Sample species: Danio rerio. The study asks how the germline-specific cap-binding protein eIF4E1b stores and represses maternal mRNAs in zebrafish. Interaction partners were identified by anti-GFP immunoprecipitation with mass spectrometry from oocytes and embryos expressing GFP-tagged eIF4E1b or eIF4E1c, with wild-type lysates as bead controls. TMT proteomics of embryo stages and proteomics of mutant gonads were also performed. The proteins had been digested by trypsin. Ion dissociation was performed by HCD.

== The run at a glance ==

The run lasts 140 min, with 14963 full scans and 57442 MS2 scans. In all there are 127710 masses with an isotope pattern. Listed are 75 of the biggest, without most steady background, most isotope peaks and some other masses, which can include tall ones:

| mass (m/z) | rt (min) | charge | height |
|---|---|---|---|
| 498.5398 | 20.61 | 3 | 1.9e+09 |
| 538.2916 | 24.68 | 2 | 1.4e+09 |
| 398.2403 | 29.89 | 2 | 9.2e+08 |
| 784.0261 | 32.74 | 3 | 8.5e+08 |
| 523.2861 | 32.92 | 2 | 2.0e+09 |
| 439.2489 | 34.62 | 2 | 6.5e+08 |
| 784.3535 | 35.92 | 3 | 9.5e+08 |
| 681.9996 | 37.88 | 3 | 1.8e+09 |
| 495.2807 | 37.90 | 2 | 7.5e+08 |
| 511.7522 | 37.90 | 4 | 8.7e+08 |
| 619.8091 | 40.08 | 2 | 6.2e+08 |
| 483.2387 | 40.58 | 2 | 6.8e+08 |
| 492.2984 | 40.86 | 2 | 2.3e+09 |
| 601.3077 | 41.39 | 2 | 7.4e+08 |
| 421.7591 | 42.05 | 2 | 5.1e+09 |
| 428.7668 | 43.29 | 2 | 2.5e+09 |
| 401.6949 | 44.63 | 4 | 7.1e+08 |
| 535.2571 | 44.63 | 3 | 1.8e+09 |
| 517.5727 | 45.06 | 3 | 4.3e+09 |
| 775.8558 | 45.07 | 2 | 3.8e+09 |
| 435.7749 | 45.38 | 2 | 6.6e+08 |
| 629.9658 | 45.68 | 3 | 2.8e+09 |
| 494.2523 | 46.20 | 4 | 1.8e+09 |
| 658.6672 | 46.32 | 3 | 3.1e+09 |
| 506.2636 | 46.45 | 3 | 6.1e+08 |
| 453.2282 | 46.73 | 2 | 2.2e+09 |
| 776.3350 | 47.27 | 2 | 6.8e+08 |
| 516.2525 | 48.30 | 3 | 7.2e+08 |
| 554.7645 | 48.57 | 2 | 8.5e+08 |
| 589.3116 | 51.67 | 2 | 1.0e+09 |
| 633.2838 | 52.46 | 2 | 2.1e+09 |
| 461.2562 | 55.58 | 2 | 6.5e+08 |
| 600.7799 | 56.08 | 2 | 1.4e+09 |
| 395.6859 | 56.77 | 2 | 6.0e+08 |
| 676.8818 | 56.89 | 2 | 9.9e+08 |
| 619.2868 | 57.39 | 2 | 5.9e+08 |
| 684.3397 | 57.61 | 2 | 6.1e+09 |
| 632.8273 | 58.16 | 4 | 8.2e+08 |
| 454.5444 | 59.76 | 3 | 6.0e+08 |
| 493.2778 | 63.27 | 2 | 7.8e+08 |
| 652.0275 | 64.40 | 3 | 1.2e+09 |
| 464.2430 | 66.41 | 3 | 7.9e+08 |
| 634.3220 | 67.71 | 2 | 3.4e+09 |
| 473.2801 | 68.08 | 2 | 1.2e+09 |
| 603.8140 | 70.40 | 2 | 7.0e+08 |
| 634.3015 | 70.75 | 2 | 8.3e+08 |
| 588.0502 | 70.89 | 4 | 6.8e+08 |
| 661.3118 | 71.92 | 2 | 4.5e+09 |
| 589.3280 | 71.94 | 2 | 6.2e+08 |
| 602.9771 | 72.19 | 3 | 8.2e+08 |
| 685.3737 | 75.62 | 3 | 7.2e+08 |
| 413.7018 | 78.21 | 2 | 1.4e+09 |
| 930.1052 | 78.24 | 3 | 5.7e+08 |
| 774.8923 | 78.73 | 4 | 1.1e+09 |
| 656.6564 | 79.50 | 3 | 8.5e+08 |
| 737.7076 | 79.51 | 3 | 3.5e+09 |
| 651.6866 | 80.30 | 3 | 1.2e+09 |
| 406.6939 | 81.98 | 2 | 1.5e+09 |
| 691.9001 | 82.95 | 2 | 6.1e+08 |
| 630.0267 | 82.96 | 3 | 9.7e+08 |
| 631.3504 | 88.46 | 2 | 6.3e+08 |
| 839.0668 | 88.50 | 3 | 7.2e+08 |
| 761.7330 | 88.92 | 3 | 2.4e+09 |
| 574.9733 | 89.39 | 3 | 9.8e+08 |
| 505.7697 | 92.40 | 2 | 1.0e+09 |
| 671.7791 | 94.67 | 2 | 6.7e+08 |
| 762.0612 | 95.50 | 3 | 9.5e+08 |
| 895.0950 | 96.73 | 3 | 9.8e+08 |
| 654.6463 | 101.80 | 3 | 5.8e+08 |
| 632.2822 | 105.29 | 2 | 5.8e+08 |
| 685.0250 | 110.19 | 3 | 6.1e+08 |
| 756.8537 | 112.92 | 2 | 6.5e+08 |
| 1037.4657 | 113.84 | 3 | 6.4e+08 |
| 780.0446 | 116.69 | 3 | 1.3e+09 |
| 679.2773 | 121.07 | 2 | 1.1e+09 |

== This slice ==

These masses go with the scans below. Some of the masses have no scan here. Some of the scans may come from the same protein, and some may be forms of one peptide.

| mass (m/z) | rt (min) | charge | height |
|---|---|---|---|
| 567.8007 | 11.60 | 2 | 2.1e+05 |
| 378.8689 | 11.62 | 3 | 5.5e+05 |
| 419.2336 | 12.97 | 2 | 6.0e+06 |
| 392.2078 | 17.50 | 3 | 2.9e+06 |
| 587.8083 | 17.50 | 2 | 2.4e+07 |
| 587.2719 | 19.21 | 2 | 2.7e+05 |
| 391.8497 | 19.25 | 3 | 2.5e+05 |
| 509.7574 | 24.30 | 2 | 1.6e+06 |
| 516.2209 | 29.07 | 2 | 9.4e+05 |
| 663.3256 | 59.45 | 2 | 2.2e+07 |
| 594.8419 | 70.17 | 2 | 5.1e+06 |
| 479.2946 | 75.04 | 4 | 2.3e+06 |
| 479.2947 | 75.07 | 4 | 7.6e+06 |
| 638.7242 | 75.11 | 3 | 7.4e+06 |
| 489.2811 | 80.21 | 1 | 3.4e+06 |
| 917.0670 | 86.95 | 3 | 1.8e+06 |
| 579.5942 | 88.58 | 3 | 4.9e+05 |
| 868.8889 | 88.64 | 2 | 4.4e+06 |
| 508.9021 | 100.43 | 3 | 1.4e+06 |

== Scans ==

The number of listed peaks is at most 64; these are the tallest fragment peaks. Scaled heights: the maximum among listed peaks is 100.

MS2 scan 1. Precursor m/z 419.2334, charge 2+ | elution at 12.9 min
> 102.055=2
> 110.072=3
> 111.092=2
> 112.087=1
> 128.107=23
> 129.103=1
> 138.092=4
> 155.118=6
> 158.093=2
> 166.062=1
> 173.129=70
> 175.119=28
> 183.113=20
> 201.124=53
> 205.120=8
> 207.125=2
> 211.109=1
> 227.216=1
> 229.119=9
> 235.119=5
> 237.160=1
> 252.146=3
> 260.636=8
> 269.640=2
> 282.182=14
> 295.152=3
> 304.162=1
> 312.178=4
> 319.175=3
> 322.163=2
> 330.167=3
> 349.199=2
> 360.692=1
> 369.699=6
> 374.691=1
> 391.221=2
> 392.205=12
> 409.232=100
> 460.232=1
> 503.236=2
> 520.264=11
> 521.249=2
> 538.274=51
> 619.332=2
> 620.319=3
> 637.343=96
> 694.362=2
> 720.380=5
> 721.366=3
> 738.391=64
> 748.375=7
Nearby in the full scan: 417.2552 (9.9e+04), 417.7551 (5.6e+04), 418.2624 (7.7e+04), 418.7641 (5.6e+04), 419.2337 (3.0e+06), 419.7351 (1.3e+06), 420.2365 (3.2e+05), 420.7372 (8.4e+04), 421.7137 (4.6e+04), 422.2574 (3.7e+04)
Proposed peptides:
#1 VTVEPHR, probability 98%
Protein: rRNA 2'-O-methyltransferase fibrillarin (fbl, Q7ZTZ4)
Peak labels: y3 409.232 | y5 637.343 | a2 173.129 | y6 738.391 | b2 201.124 | y4 538.274 | y1 175.119 | b2-H2O 183.113 | b3-H2O 282.182 | y3-NH3 392.205 | y4-H2O 520.264 | int VE 229.119 | y4-H2O^2 260.636 | y6^2 369.699 | y6-H2O 720.380 | int PH 235.119 | y2 312.178 | int TVE 330.167 | imm H 110.072 | y5-NH3 620.319 | y6-NH3 721.366 | y5^2 319.175 | y2-NH3 295.152 | y3-H2O 391.221 | y5-H2O 619.332 | imm E 102.055 | y4-NH3 521.249 | int PH-CO 207.125 | y4^2 269.640 | y1-NH3 158.093 | y6-H2O^2 360.692 | int VE-H2O 211.109 | imm R-NH3 112.087

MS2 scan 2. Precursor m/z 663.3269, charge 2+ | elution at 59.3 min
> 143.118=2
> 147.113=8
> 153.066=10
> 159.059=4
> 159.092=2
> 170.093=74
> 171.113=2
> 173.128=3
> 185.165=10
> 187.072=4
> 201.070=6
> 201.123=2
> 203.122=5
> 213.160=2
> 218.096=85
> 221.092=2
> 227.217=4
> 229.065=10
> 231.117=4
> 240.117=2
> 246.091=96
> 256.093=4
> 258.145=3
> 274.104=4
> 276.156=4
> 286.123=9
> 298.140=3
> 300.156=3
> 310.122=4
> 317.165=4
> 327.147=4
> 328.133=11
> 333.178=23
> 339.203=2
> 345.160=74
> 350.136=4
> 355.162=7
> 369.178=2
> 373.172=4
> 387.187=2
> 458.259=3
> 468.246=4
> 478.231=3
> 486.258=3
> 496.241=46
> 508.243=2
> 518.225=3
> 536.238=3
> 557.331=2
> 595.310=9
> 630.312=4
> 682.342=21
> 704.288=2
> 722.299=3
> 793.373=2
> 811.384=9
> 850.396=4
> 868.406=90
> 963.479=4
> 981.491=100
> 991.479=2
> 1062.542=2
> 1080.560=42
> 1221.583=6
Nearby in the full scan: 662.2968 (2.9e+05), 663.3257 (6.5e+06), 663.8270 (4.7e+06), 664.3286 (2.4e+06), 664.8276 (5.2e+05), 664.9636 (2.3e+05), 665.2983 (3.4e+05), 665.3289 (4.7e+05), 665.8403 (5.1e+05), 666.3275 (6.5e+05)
Proposed peptides:
#1 NMVIGESVYGEK, probability 99%
Protein: rRNA 2'-O-methyltransferase fibrillarin (fbl, Q7ZTZ4)
Peak labels: y9 981.491 | b2 246.091 | y8 868.406 | a2 218.096 | b3 345.160 | y4 496.241 | y10 1080.560 | y3 333.178 | y6 682.342 | b3-NH3 328.133 | b2-NH3 229.065 | int VI-CO 185.165 | y5 595.310 | y7 811.384 | y1 147.113 | int MV-CO 203.122 | a3 317.165 | b3-H2O 327.147 | int GES 274.104 | y2 276.156 | y9-H2O 963.479 | int YGE 350.136 | int GESV 373.172 | int GE 187.072 | int GES-H2O 256.093 | int MV 231.117 | y8-H2O 850.396 | int IGE 300.156 | y2-H2O 258.145 | y4-H2O 478.231 | int VI 213.160 | int IG-CO 143.118 | int IGES 387.187 | int IG 171.113 | int YG 221.092 | y7-H2O 793.373 | y10-H2O 1062.542

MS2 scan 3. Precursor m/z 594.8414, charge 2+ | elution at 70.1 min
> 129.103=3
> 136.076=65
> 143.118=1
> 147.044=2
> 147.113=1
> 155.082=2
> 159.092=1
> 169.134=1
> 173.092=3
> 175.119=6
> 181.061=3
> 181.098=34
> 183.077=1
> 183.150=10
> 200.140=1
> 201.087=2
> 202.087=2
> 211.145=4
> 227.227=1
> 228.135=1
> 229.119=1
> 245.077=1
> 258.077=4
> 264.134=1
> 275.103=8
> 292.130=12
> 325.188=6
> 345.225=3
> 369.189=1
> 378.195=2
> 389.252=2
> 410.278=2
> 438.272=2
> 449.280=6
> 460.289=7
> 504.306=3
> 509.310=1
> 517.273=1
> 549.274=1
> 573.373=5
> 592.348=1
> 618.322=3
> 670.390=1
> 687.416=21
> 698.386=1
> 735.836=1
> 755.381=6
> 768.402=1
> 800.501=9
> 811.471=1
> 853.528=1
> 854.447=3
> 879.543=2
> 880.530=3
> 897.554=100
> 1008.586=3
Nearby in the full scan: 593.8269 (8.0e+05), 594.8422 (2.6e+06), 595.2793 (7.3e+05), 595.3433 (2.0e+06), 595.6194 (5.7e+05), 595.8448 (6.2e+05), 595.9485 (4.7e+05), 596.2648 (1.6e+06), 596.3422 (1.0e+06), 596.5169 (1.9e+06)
Proposed peptides:
#1 YQPLNIATIR, probability 99%
Protein: Inactive all-trans-retinol 13,14-reductase (retsatl, B0S6C5)
Peak labels: y8 897.554 | imm Y 136.076 | y6 687.416 | b2 292.130 | int PL-CO 183.150 | y7 800.501 | b2-NH3 275.103 | y4 460.289 | int PLN 325.188 | y1 175.119 | y8^2 449.280 | y5 573.373 | int PL 211.145 | y9-NH3 1008.586 | int AT 173.092 | y9-H2O^2 504.306 | y8-NH3 880.530 | int PLNI 438.272 | y3 389.252 | int AT-H2O 155.082 | y8-H2O 879.543 | a2 264.134 | y6-NH3 670.390 | int PLNIA 509.310 | int LN 228.135 | int LN-CO 200.140
Likely interfering peptide: EALDEEGWVHTGDIGR, 3+, precursor 595.28. Ions: b2 201.087 | y3 345.225 | y5 517.273 | y6 618.322 | y7 755.381 | y8 854.447

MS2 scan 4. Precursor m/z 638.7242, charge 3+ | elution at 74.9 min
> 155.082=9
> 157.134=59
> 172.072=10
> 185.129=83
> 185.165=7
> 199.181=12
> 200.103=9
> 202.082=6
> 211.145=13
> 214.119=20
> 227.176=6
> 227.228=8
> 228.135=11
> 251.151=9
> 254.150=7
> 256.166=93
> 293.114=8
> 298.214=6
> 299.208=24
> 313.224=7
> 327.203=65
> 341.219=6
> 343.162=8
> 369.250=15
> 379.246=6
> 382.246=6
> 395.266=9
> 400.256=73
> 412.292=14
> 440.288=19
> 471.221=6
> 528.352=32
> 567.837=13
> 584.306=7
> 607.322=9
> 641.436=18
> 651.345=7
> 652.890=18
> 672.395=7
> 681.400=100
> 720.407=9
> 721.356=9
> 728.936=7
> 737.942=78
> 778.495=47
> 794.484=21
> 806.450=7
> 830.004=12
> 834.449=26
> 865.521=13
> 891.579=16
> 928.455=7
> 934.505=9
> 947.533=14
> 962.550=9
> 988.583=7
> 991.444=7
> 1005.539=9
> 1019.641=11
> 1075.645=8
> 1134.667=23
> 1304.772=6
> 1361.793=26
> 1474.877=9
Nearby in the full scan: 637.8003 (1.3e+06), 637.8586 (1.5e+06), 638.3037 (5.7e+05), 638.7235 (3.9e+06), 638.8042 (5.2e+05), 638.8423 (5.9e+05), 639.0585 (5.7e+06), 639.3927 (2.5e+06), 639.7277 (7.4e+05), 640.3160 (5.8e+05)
Proposed peptides:
#1 LAAAILGGIDQIHIKPGVK, probability 99%
Protein: rRNA 2'-O-methyltransferase fibrillarin (fbl, Q7ZTZ4)
Peak labels: y13^2 681.400 | b3 256.166 | b2 185.129 | y14^2 737.942 | y4 400.256 | b4 327.203 | a2 157.134 | y7 778.495 | y5 528.352 | y13 1361.793 | a4 299.208 | y10 1134.667 | y15^2 794.484 | int AAA 214.119 | b5 440.288 | y12^2 652.890 | y6 641.436 | y8 891.579 | int AAIL 369.250 | a5 412.292 | y17^2 865.521 | y10^2 567.837 | int IL-CO 199.181 | y16^2 830.004 | int LGG 228.135 | y9 1019.641 | int IH 251.151 | y14 1474.877 | int PG 155.082 | int GGID 343.162 | y13-H2O^2 672.395 | y14-H2O^2 728.936 | int PGV 254.150 | y4-H2O 382.246 | int IL 227.176 | int ILGG 341.219 | int AIL 298.214 | y12 1304.772 | int HIK 379.246

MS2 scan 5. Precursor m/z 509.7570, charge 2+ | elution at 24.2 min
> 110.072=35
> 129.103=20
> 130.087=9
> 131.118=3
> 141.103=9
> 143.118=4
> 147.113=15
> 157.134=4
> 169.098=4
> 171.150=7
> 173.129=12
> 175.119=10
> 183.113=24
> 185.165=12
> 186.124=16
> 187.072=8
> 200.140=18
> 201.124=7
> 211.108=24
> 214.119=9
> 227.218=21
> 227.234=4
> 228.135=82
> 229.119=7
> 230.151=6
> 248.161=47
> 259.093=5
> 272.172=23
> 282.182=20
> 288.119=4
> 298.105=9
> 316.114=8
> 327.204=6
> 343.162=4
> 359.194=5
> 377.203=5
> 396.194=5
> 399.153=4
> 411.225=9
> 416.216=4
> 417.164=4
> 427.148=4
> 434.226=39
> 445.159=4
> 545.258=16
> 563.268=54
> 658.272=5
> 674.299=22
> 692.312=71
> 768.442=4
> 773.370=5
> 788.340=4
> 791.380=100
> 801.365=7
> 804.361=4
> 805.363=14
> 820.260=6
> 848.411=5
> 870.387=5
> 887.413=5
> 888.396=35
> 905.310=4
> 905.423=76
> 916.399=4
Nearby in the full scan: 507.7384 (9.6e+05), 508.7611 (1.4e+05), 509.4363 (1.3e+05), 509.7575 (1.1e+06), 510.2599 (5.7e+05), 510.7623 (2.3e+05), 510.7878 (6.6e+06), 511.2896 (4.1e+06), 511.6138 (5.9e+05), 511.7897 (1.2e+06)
Proposed peptides:
#1 INVEEGETK, probability 99%
Protein: rRNA 2'-O-methyltransferase fibrillarin (fbl, Q7ZTZ4)
Peak labels: y7 791.380 | b2 228.135 | y8 905.423 | y6 692.312 | y5 563.268 | y2 248.161 | y4 434.226 | y8-NH3 888.396 | b2-NH3 211.108 | y6-H2O 674.299 | y1-H2O 129.103 | a2 200.140 | int NV-CO 186.124 | y5-H2O 545.258 | y1 147.113 | y1-NH3 130.087 | int NV 214.119 | int EEG-H2O 298.105 | int EG 187.072 | int EEG 316.114 | int VE 229.119 | int VE-CO 201.124 | b3 327.204 | y2-H2O 230.151 | y7-H2O 773.370 | y7^2 396.194 | y3 377.203 | y3-H2O 359.194 | y8-H2O 887.413 | int EE 259.093 | int NVE 343.162 | int EEGE 445.159 | int GET 288.119 | int EGET 417.164 | y4-H2O 416.216

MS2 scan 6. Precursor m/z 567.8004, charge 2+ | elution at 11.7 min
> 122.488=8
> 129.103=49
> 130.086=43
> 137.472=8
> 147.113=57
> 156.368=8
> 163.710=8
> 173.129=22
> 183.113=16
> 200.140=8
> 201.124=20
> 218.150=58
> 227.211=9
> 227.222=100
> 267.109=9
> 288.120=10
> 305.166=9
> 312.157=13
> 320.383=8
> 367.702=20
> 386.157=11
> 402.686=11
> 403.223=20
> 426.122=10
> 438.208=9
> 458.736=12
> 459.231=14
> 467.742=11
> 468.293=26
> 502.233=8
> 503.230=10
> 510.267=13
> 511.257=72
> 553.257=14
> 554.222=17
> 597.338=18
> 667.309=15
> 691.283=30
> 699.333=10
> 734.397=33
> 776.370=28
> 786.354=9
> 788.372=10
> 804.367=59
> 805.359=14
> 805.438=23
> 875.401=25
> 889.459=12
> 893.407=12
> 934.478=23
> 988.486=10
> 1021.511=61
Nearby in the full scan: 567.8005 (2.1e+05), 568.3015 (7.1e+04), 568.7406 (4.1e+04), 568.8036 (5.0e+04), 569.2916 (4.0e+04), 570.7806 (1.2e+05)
Proposed peptides:
#1 ISEAHEHIAK, probability 99%
Protein: Gamma-soluble NSF attachment protein (napga, F1RC32)
Peak labels: y9^2 511.257 | y9 1021.511 | b7 804.367 | y2 218.150 | y1 147.113 | y1-H2O 129.103 | y1-NH3 130.086 | y6 734.397 | a7 776.370 | y4 468.293 | y7 805.438 | y8 934.478 | a2 173.129 | y7^2 403.223 | y6^2 367.702 | b2 201.124 | y5 597.338 | b2-H2O 183.113 | b6 667.309 | b8^2 459.231 | b3-H2O 312.157 | y8-H2O^2 458.736 | b7^2 402.686 | y8^2 467.742 | b9 988.486 | int SEA 288.120 | b7-H2O 786.354 | int HE 267.109 | y2-H2O 200.140

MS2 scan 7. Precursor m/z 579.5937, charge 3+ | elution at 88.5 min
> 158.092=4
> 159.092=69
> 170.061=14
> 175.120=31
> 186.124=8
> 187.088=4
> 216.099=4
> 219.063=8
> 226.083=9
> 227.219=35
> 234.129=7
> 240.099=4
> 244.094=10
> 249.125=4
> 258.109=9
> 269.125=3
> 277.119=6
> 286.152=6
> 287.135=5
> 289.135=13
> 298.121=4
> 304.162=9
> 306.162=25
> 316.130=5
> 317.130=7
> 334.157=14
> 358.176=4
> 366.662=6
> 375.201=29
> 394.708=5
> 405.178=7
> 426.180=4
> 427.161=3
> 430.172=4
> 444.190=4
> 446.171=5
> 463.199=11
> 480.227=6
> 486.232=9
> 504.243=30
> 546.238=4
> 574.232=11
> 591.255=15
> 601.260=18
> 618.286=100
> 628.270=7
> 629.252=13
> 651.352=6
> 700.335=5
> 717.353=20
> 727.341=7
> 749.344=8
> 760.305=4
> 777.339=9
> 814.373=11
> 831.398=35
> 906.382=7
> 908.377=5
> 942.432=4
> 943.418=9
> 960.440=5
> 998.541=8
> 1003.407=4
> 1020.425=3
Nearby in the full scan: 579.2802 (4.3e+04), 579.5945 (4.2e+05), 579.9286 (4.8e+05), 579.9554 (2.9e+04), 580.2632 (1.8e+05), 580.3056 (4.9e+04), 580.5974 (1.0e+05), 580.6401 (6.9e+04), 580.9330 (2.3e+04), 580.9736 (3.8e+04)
Proposed peptides:
#1 WFEQWENVNEAER, probability 99%
Protein: Inactive all-trans-retinol 13,14-reductase (retsatl, B0S6C5)
Peak labels: y5 618.286 | imm W 159.092 | y7 831.398 | y1 175.120 | y4 504.243 | y3 375.201 | a2 306.162 | y6 717.353 | y5-NH3 601.260 | b4 591.255 | b2 334.157 | b4-NH3 574.232 | y7-NH3 814.373 | b3 463.199 | int EN 244.094 | b5 777.339 | y2 304.162 | int EN-H2O 226.083 | int EQ 258.109 | y4-H2O 486.232 | y8-NH3 943.418 | a5 749.344 | b6 906.382 | int FEQ 405.178 | int FE 277.119 | y2-H2O 286.152 | int WE 316.130 | y2-NH3 287.135 | y8 960.440 | y6-NH3 700.335 | b7-NH3 1003.407 | int WEN 430.172 | y8-H2O 942.432 | b5-NH3 760.305 | int WE-H2O 298.121 | int EQW-H2O 426.180 | y1-NH3 158.092 | int EQ-H2O 240.099 | y3-NH3 358.176 | int EQW 444.190 | int FE-CO 249.125 | int EN-CO 216.099 | b7 1020.425

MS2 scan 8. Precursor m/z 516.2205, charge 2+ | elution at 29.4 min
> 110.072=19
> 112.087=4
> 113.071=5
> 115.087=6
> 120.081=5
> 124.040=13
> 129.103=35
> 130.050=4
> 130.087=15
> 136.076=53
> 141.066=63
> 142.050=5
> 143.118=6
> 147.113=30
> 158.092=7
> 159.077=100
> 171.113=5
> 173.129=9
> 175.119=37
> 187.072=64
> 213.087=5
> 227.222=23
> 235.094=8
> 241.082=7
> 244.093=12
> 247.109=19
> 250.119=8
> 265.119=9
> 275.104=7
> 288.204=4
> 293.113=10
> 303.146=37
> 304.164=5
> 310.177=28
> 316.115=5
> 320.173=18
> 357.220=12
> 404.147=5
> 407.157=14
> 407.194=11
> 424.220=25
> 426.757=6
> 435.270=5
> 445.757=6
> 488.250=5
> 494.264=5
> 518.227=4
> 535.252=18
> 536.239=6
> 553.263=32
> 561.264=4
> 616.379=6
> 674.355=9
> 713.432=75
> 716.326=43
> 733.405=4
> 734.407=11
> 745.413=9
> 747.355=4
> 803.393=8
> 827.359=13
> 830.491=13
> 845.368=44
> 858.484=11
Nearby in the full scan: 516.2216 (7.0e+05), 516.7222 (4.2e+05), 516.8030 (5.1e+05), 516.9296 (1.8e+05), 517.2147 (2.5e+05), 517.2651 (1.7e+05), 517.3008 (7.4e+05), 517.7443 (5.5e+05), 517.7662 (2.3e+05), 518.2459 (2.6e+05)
Proposed peptides:
#1 GEEYENYK, probability 99%
Protein: Inactive all-trans-retinol 13,14-reductase (retsatl, B0S6C5)
Peak labels: a2 159.077 | b2 187.072 | imm Y 136.076 | y6 845.368 | y5 716.326 | y1-H2O 129.103 | y4 553.263 | y1 147.113 | y2 310.177 | y3 424.220 | y4-H2O 535.252 | y1-NH3 130.087 | int YEN 407.157 | y6-H2O 827.359 | int EN 244.093 | y3-NH3 407.194 | int EY 293.113 | int EY-CO 265.119 | int EY-H2O 275.104 | y4-NH3 536.239 | b3 316.115

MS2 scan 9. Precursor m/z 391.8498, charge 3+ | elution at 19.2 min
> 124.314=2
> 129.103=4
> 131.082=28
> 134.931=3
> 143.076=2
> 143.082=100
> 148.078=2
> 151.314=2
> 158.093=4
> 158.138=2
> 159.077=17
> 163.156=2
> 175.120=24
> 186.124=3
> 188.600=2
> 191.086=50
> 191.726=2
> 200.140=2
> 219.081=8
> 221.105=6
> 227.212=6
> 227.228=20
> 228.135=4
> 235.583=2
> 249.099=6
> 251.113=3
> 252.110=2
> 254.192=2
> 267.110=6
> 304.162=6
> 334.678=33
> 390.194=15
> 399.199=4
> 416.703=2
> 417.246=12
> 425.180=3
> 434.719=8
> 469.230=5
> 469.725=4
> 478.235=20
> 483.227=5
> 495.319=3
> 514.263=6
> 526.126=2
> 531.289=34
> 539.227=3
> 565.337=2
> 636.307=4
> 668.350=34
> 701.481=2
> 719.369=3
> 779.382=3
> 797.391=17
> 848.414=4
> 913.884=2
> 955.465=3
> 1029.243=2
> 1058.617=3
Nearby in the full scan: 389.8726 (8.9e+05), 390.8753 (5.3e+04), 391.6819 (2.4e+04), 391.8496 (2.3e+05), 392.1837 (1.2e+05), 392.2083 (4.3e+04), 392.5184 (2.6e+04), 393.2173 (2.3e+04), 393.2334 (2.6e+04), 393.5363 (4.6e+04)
Proposed peptides:
#1 SMSAEHNLER, probability 99%
Protein: Inactive all-trans-retinol 13,14-reductase (retsatl, B0S6C5)
Peak labels: a2 191.086 | y4 531.289 | y5 668.350 | y5^2 334.678 | int SA-CO 131.082 | y1 175.120 | y8^2 478.235 | int SA 159.077 | y6 797.391 | y6-H2O^2 390.194 | y3 417.246 | y7^2 434.719 | b2 219.081 | y4-NH3 514.263 | int EH-H2O 249.099 | int EH 267.110 | y2 304.162 | y8-H2O^2 469.230 | y8-NH3^2 469.725 | y1-NH3 158.093 | y6^2 399.199 | int NL 228.135 | y8 955.465 | int SAEH 425.180 | y6-H2O 779.382 | int HN 252.110 | int NL-CO 200.140

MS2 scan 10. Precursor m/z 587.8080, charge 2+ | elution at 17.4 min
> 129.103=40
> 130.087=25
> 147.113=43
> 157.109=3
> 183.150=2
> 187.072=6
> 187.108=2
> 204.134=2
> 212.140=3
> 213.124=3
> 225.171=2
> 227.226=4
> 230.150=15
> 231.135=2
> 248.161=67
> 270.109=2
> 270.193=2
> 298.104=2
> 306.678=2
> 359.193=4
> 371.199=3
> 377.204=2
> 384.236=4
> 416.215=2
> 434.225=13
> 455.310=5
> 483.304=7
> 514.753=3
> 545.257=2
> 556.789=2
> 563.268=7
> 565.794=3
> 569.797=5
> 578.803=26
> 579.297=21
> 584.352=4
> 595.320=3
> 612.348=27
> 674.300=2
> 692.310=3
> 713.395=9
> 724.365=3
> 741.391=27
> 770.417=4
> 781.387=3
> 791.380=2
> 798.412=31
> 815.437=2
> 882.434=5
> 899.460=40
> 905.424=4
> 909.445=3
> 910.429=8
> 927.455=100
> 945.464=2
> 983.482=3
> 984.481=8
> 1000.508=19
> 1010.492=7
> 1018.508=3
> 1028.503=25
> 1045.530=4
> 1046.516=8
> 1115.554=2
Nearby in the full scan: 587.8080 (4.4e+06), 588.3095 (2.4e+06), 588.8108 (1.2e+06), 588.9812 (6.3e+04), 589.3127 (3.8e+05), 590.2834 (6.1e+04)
Against scan 5, the neutral mass is about 156.10 Da heavier. Recurring here: scan 5's y1, y2, y3, y4, y5, y6, y7 and y8. Moved by the same mass: that scan's b2 to 384.236 (b3 here), b3 to 483.304 (b4 here).
Proposed peptides:
#1 RINVEEGETK, probability 99%
Protein: rRNA 2'-O-methyltransferase fibrillarin (fbl, Q7ZTZ4)
Peak labels: b8 927.455 | y2 248.161 | y1 147.113 | a8 899.460 | y1-H2O 129.103 | b7 798.412 | b6 741.391 | b5 612.348 | parent-H2O^2 578.803 | b9 1028.503 | y1-NH3 130.087 | parent-NH3^2 579.297 | a9 1000.508 | y2-H2O 230.150 | y4 434.225 | a6 713.395 | b8-NH3 910.429 | b4 483.304 | y5 563.268 | b9-H2O 1010.492 | int EG 187.072 | a4 455.310 | b3 384.236 | a5 584.352 | y3-H2O 359.193 | a7 770.417 | y8 905.424 | y9 1018.508 | y6 692.310 | b7-NH3 781.387 | b6-NH3 724.365 | b9^2 514.753 | b5-NH3 595.320 | b8-H2O 909.445 | b6^2 371.199 | y5-H2O 545.257 | y4-H2O 416.215 | y2-NH3 231.135 | b5^2 306.678 | y3 377.204 | y6-H2O 674.300 | b2 270.193 | y7 791.380

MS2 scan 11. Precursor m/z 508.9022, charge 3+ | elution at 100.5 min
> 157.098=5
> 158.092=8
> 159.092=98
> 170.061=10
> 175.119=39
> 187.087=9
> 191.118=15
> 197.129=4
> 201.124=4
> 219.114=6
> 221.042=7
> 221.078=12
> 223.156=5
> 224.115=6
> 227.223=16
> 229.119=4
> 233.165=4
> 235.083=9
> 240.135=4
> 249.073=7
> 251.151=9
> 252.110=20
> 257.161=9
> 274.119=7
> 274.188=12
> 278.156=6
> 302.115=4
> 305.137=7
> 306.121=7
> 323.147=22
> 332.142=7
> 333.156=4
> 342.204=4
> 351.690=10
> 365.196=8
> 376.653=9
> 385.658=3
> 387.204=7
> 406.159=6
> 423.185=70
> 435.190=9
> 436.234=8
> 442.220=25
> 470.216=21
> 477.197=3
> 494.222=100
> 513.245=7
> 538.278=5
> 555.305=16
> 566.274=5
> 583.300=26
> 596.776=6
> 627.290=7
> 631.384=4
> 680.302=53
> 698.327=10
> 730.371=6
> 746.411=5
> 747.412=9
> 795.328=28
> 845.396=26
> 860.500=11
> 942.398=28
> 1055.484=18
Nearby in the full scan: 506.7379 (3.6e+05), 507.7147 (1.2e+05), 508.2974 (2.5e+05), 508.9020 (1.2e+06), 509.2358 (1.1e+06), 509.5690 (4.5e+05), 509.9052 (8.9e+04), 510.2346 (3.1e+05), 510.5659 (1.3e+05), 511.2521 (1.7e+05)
Proposed peptides:
#1 FANHLFDWAC[+45.9877]VR, probability 90%
Protein: Inactive all-trans-retinol 13,14-reductase (retsatl, B0S6C5)
Peak labels: y4 494.222 | imm W 159.092 | y3 423.185 | y5 680.302 | y1 175.119 | y6 795.328 | y7 942.398 | b7 845.396 | b5 583.300 | a4 442.220 | int ANH 323.147 | b4 470.216 | int NH 252.110 | y8 1055.484 | a5 555.305 | a2 191.118 | int C[+45.9877]V-CO 221.078 | y2 274.188 | int HL 251.151 | y2-NH3 257.161 | int ANHL 436.234 | int NHL 365.196 | y1-NH3 158.092 | int DW-CO 274.119 | y5-NH3^2 332.142 | int HLFD 513.245 | int C[+45.9877]V 249.073 | int AC[+45.9877] 221.042 | b6 730.371 | y9^2 596.776 | int NH-CO 224.115 | y3-NH3 406.159 | b2 219.114 | b5-NH3 566.274 | int HL-CO 223.156 | int DW 302.115 | b3 333.156 | y4-NH3 477.197

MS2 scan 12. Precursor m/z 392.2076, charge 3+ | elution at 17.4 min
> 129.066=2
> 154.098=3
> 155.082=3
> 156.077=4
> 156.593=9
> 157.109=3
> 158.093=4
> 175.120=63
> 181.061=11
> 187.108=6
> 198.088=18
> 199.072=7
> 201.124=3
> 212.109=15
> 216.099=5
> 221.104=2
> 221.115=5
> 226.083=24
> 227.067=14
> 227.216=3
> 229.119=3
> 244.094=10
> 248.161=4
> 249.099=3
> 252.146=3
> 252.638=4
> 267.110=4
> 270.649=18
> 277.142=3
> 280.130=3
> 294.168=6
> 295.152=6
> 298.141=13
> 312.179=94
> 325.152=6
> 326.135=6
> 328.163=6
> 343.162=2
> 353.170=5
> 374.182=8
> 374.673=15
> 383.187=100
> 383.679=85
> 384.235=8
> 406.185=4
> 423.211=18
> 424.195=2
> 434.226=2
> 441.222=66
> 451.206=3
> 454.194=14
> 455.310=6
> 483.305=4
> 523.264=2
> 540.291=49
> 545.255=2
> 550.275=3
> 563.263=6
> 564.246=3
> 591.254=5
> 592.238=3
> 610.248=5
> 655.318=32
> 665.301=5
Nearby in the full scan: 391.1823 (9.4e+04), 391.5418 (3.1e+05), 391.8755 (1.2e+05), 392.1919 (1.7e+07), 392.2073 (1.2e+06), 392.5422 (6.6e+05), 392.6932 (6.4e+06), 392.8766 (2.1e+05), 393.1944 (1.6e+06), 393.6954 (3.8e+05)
Same neutral mass and time as scan 10, whose b3, b4, y2, y4 and y5 recur. So it is probably the same peptide, although on its own this scan gives no match.
Proposed peptides: no confident match

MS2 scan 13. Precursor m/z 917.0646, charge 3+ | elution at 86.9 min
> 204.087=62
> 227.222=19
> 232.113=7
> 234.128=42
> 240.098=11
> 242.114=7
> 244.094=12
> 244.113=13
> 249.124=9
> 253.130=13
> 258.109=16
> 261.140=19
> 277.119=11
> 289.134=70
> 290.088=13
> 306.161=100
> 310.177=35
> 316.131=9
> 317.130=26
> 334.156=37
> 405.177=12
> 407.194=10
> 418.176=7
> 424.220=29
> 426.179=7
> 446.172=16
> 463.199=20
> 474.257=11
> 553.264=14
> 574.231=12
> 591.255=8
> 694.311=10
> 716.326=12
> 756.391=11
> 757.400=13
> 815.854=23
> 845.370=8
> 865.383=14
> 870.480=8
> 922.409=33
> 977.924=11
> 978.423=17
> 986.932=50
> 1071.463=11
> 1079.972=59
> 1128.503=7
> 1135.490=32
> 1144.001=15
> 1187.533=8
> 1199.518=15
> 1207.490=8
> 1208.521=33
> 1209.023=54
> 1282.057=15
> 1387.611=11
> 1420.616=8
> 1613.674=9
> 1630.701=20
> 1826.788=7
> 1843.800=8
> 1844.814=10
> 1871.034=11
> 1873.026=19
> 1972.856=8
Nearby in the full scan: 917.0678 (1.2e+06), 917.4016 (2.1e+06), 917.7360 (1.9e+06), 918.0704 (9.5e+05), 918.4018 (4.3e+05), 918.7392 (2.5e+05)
Compared with scan 7, this peptide measures about 1012.41 Da heavier. Shared peaks include scan 7's b2, b3 and b4. Shifted by that mass: that scan's y1 to 1187.533 (y9 here), y3 to 1387.611 (y11 here), y5 to 1630.701 (y13 here), y7 to 1843.800 (y15 here), y8 to 1972.856 (y16 here).
Proposed peptides:
#1 WFEQWENVNEAERGEEYENYK, probability 99%
Protein: Inactive all-trans-retinol 13,14-reductase (retsatl, B0S6C5)
Peak labels: a2 306.161 | y17^2 1079.972 | y19^2 M+1 1209.023 | y16^2 986.932 | b2 334.156 | y2 310.177 | y15^2 922.409 | y19^2 1208.521 | y18-NH3^2 1135.490 | y3 424.220 | y13^2 815.854 | b3 463.199 | y13 1630.701 | y16-NH3^2 978.423 | int EQ 258.109 | y19-H2O^2 1199.518 | y18^2 1144.001 | y20^2 1282.057 | y14^2 865.383 | y4 553.264 | y5 716.326 | int EN 244.094 | b4-NH3 574.231 | int FEQ 405.177 | y17-NH3^2 1071.463 | int EQ-H2O 240.098 | y11 1387.611 | int FE 277.119 | y16-H2O^2 977.924 | y15 M+1 1844.814 | y3-NH3 407.194 | y11^2 694.311 | y13-NH3 1613.674 | int WE 316.131 | int FE-CO 249.124 | y6 845.370 | b4 591.255 | y16 1972.856 | y15 1843.800 | y9 1187.533 | y15-NH3 1826.788

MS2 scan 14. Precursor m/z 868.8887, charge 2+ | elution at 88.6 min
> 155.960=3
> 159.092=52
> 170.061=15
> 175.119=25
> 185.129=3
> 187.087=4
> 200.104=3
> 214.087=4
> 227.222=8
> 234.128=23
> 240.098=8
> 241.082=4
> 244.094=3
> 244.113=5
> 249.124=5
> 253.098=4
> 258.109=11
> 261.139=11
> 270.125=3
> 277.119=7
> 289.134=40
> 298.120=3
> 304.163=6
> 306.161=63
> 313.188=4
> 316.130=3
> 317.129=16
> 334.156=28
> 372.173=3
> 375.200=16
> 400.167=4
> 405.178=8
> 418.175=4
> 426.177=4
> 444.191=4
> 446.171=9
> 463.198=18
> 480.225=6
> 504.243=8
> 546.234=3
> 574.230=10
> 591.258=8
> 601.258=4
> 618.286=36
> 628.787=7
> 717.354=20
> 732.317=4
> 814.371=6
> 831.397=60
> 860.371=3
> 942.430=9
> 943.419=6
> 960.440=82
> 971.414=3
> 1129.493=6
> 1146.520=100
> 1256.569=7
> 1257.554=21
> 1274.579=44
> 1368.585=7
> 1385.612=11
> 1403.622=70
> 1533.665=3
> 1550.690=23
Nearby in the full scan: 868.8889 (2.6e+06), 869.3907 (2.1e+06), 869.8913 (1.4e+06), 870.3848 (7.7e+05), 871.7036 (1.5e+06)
Same neutral mass as scan 7, at another charge and at about the same time. Shared peaks include scan 7's y1, y2, y3, y4, y5, y6, y7 and y8.
Proposed peptides:
#1 WFEQWENVNEAER, probability 99%
Protein: Inactive all-trans-retinol 13,14-reductase (retsatl, B0S6C5)
Peak labels: y9 1146.520 | y8 960.440 | y11 1403.622 | a2 306.161 | y7 831.397 | imm W 159.092 | y10 1274.579 | y5 618.286 | b2 334.156 | y1 175.119 | y12 1550.690 | y10-NH3 1257.554 | y6 717.354 | b3 463.198 | y3 375.200 | y11-H2O 1385.612 | int EQ 258.109 | b4-NH3 574.230 | y8-H2O 942.430 | y4 504.243 | b4 591.258 | int FEQ 405.178 | int EQ-H2O 240.098 | y10-H2O^2 628.787 | int FE 277.119 | y10-H2O 1256.569 | y2 304.163 | y8-NH3 943.419 | y7-NH3 814.371 | y9-NH3 1129.493 | int FE-CO 249.124 | y5-NH3 601.258 | int EQW 444.191 | int EQW-H2O 426.177 | int WE 316.130 | parent-NH3^2 860.371 | int WE-H2O 298.120 | int EN 244.094 | y12-NH3 1533.665

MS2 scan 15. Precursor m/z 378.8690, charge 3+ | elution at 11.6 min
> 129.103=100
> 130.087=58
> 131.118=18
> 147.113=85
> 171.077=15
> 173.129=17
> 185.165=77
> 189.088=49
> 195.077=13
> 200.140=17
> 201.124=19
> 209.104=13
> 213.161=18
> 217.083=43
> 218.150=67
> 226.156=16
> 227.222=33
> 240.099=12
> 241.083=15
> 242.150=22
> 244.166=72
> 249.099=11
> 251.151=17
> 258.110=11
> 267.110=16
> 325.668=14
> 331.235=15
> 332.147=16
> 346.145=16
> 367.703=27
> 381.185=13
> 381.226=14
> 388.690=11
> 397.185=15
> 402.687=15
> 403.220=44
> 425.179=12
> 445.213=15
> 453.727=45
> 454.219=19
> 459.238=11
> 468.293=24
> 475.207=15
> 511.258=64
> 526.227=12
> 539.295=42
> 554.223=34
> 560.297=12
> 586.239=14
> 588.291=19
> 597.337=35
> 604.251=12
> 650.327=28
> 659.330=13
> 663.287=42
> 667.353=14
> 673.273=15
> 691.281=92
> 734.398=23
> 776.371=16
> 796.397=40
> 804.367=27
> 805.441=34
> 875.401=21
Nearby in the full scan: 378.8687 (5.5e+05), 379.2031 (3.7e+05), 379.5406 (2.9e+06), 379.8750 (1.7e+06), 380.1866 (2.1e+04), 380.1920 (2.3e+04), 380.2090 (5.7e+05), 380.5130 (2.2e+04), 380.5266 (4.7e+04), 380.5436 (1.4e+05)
Same neutral mass as scan 6, at another charge and at about the same time. Shared peaks include scan 6's y2, y4, y5, y6, y6^2, y7, y7^2 and y9^2.
Proposed peptides:
#1 ISEAHEHIAK, probability 99%
Protein: Gamma-soluble NSF attachment protein (napga, F1RC32)
Peak labels: y1-H2O 129.103 | y1 147.113 | y2 218.150 | y9^2 511.258 | y1-NH3 130.087 | y7^2 403.220 | y5 597.337 | y7 805.441 | y6^2 367.703 | b7 804.367 | y4 468.293 | y6 734.398 | b2 201.124 | y2-H2O 200.140 | a2 173.129 | a7 776.371 | y3 331.235 | int AHEH 475.207 | b7^2 402.687 | int SEAH 425.179
Likely interfering peptide: VLQEQGTHPK, 3+, precursor 379.54. Ions: b2 213.161 | y2 244.166 | y3 381.226 | y5 539.295 | y6 667.353 | y7 796.397

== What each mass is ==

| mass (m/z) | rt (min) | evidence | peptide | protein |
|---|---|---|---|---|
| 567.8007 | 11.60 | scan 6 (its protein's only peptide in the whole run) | ISEAHEHIAK | napga (rests on one peptide) |
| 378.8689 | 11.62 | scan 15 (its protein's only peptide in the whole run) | ISEAHEHIAK | napga (rests on one peptide) |
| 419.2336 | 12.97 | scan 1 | VTVEPHR | fbl |
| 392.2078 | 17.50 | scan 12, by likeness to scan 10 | RINVEEGETK | fbl |
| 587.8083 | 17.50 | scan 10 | RINVEEGETK | fbl |
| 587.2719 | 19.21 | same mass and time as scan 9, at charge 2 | SMSAEHNLER | retsatl |
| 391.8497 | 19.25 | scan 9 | SMSAEHNLER | retsatl |
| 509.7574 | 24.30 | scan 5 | INVEEGETK | fbl |
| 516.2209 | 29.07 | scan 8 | GEEYENYK | retsatl |
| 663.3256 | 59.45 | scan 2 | NMVIGESVYGEK | fbl |
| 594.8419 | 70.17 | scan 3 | YQPLNIATIR | retsatl |
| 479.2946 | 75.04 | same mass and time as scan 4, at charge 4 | LAAAILGGIDQIHIKPGVK | fbl |
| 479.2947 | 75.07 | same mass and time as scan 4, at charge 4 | LAAAILGGIDQIHIKPGVK | fbl |
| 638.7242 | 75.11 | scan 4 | LAAAILGGIDQIHIKPGVK | fbl |
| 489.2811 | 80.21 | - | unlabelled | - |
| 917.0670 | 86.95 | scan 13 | WFEQWENVNEAERGEEYENYK | retsatl |
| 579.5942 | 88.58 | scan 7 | WFEQWENVNEAER | retsatl |
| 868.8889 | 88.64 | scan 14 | WFEQWENVNEAER | retsatl |
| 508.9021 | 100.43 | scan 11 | FANHLFDWAC[+45.9877]VR | retsatl |

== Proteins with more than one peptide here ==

- Scans 1, 2, 4, 5 and 10: 5 peptides of rRNA 2'-O-methyltransferase fibrillarin (fbl, Q7ZTZ4). These scans cover residues 82-88, 106-127 and 140-158 of its 317 residues.
- Scans 3, 7, 8, 9, 11, 13 and 14: 6 peptides of Inactive all-trans-retinol 13,14-reductase (retsatl, B0S6C5). These scans cover residues 464-484, 487-498 and 526-545 of its 604 residues.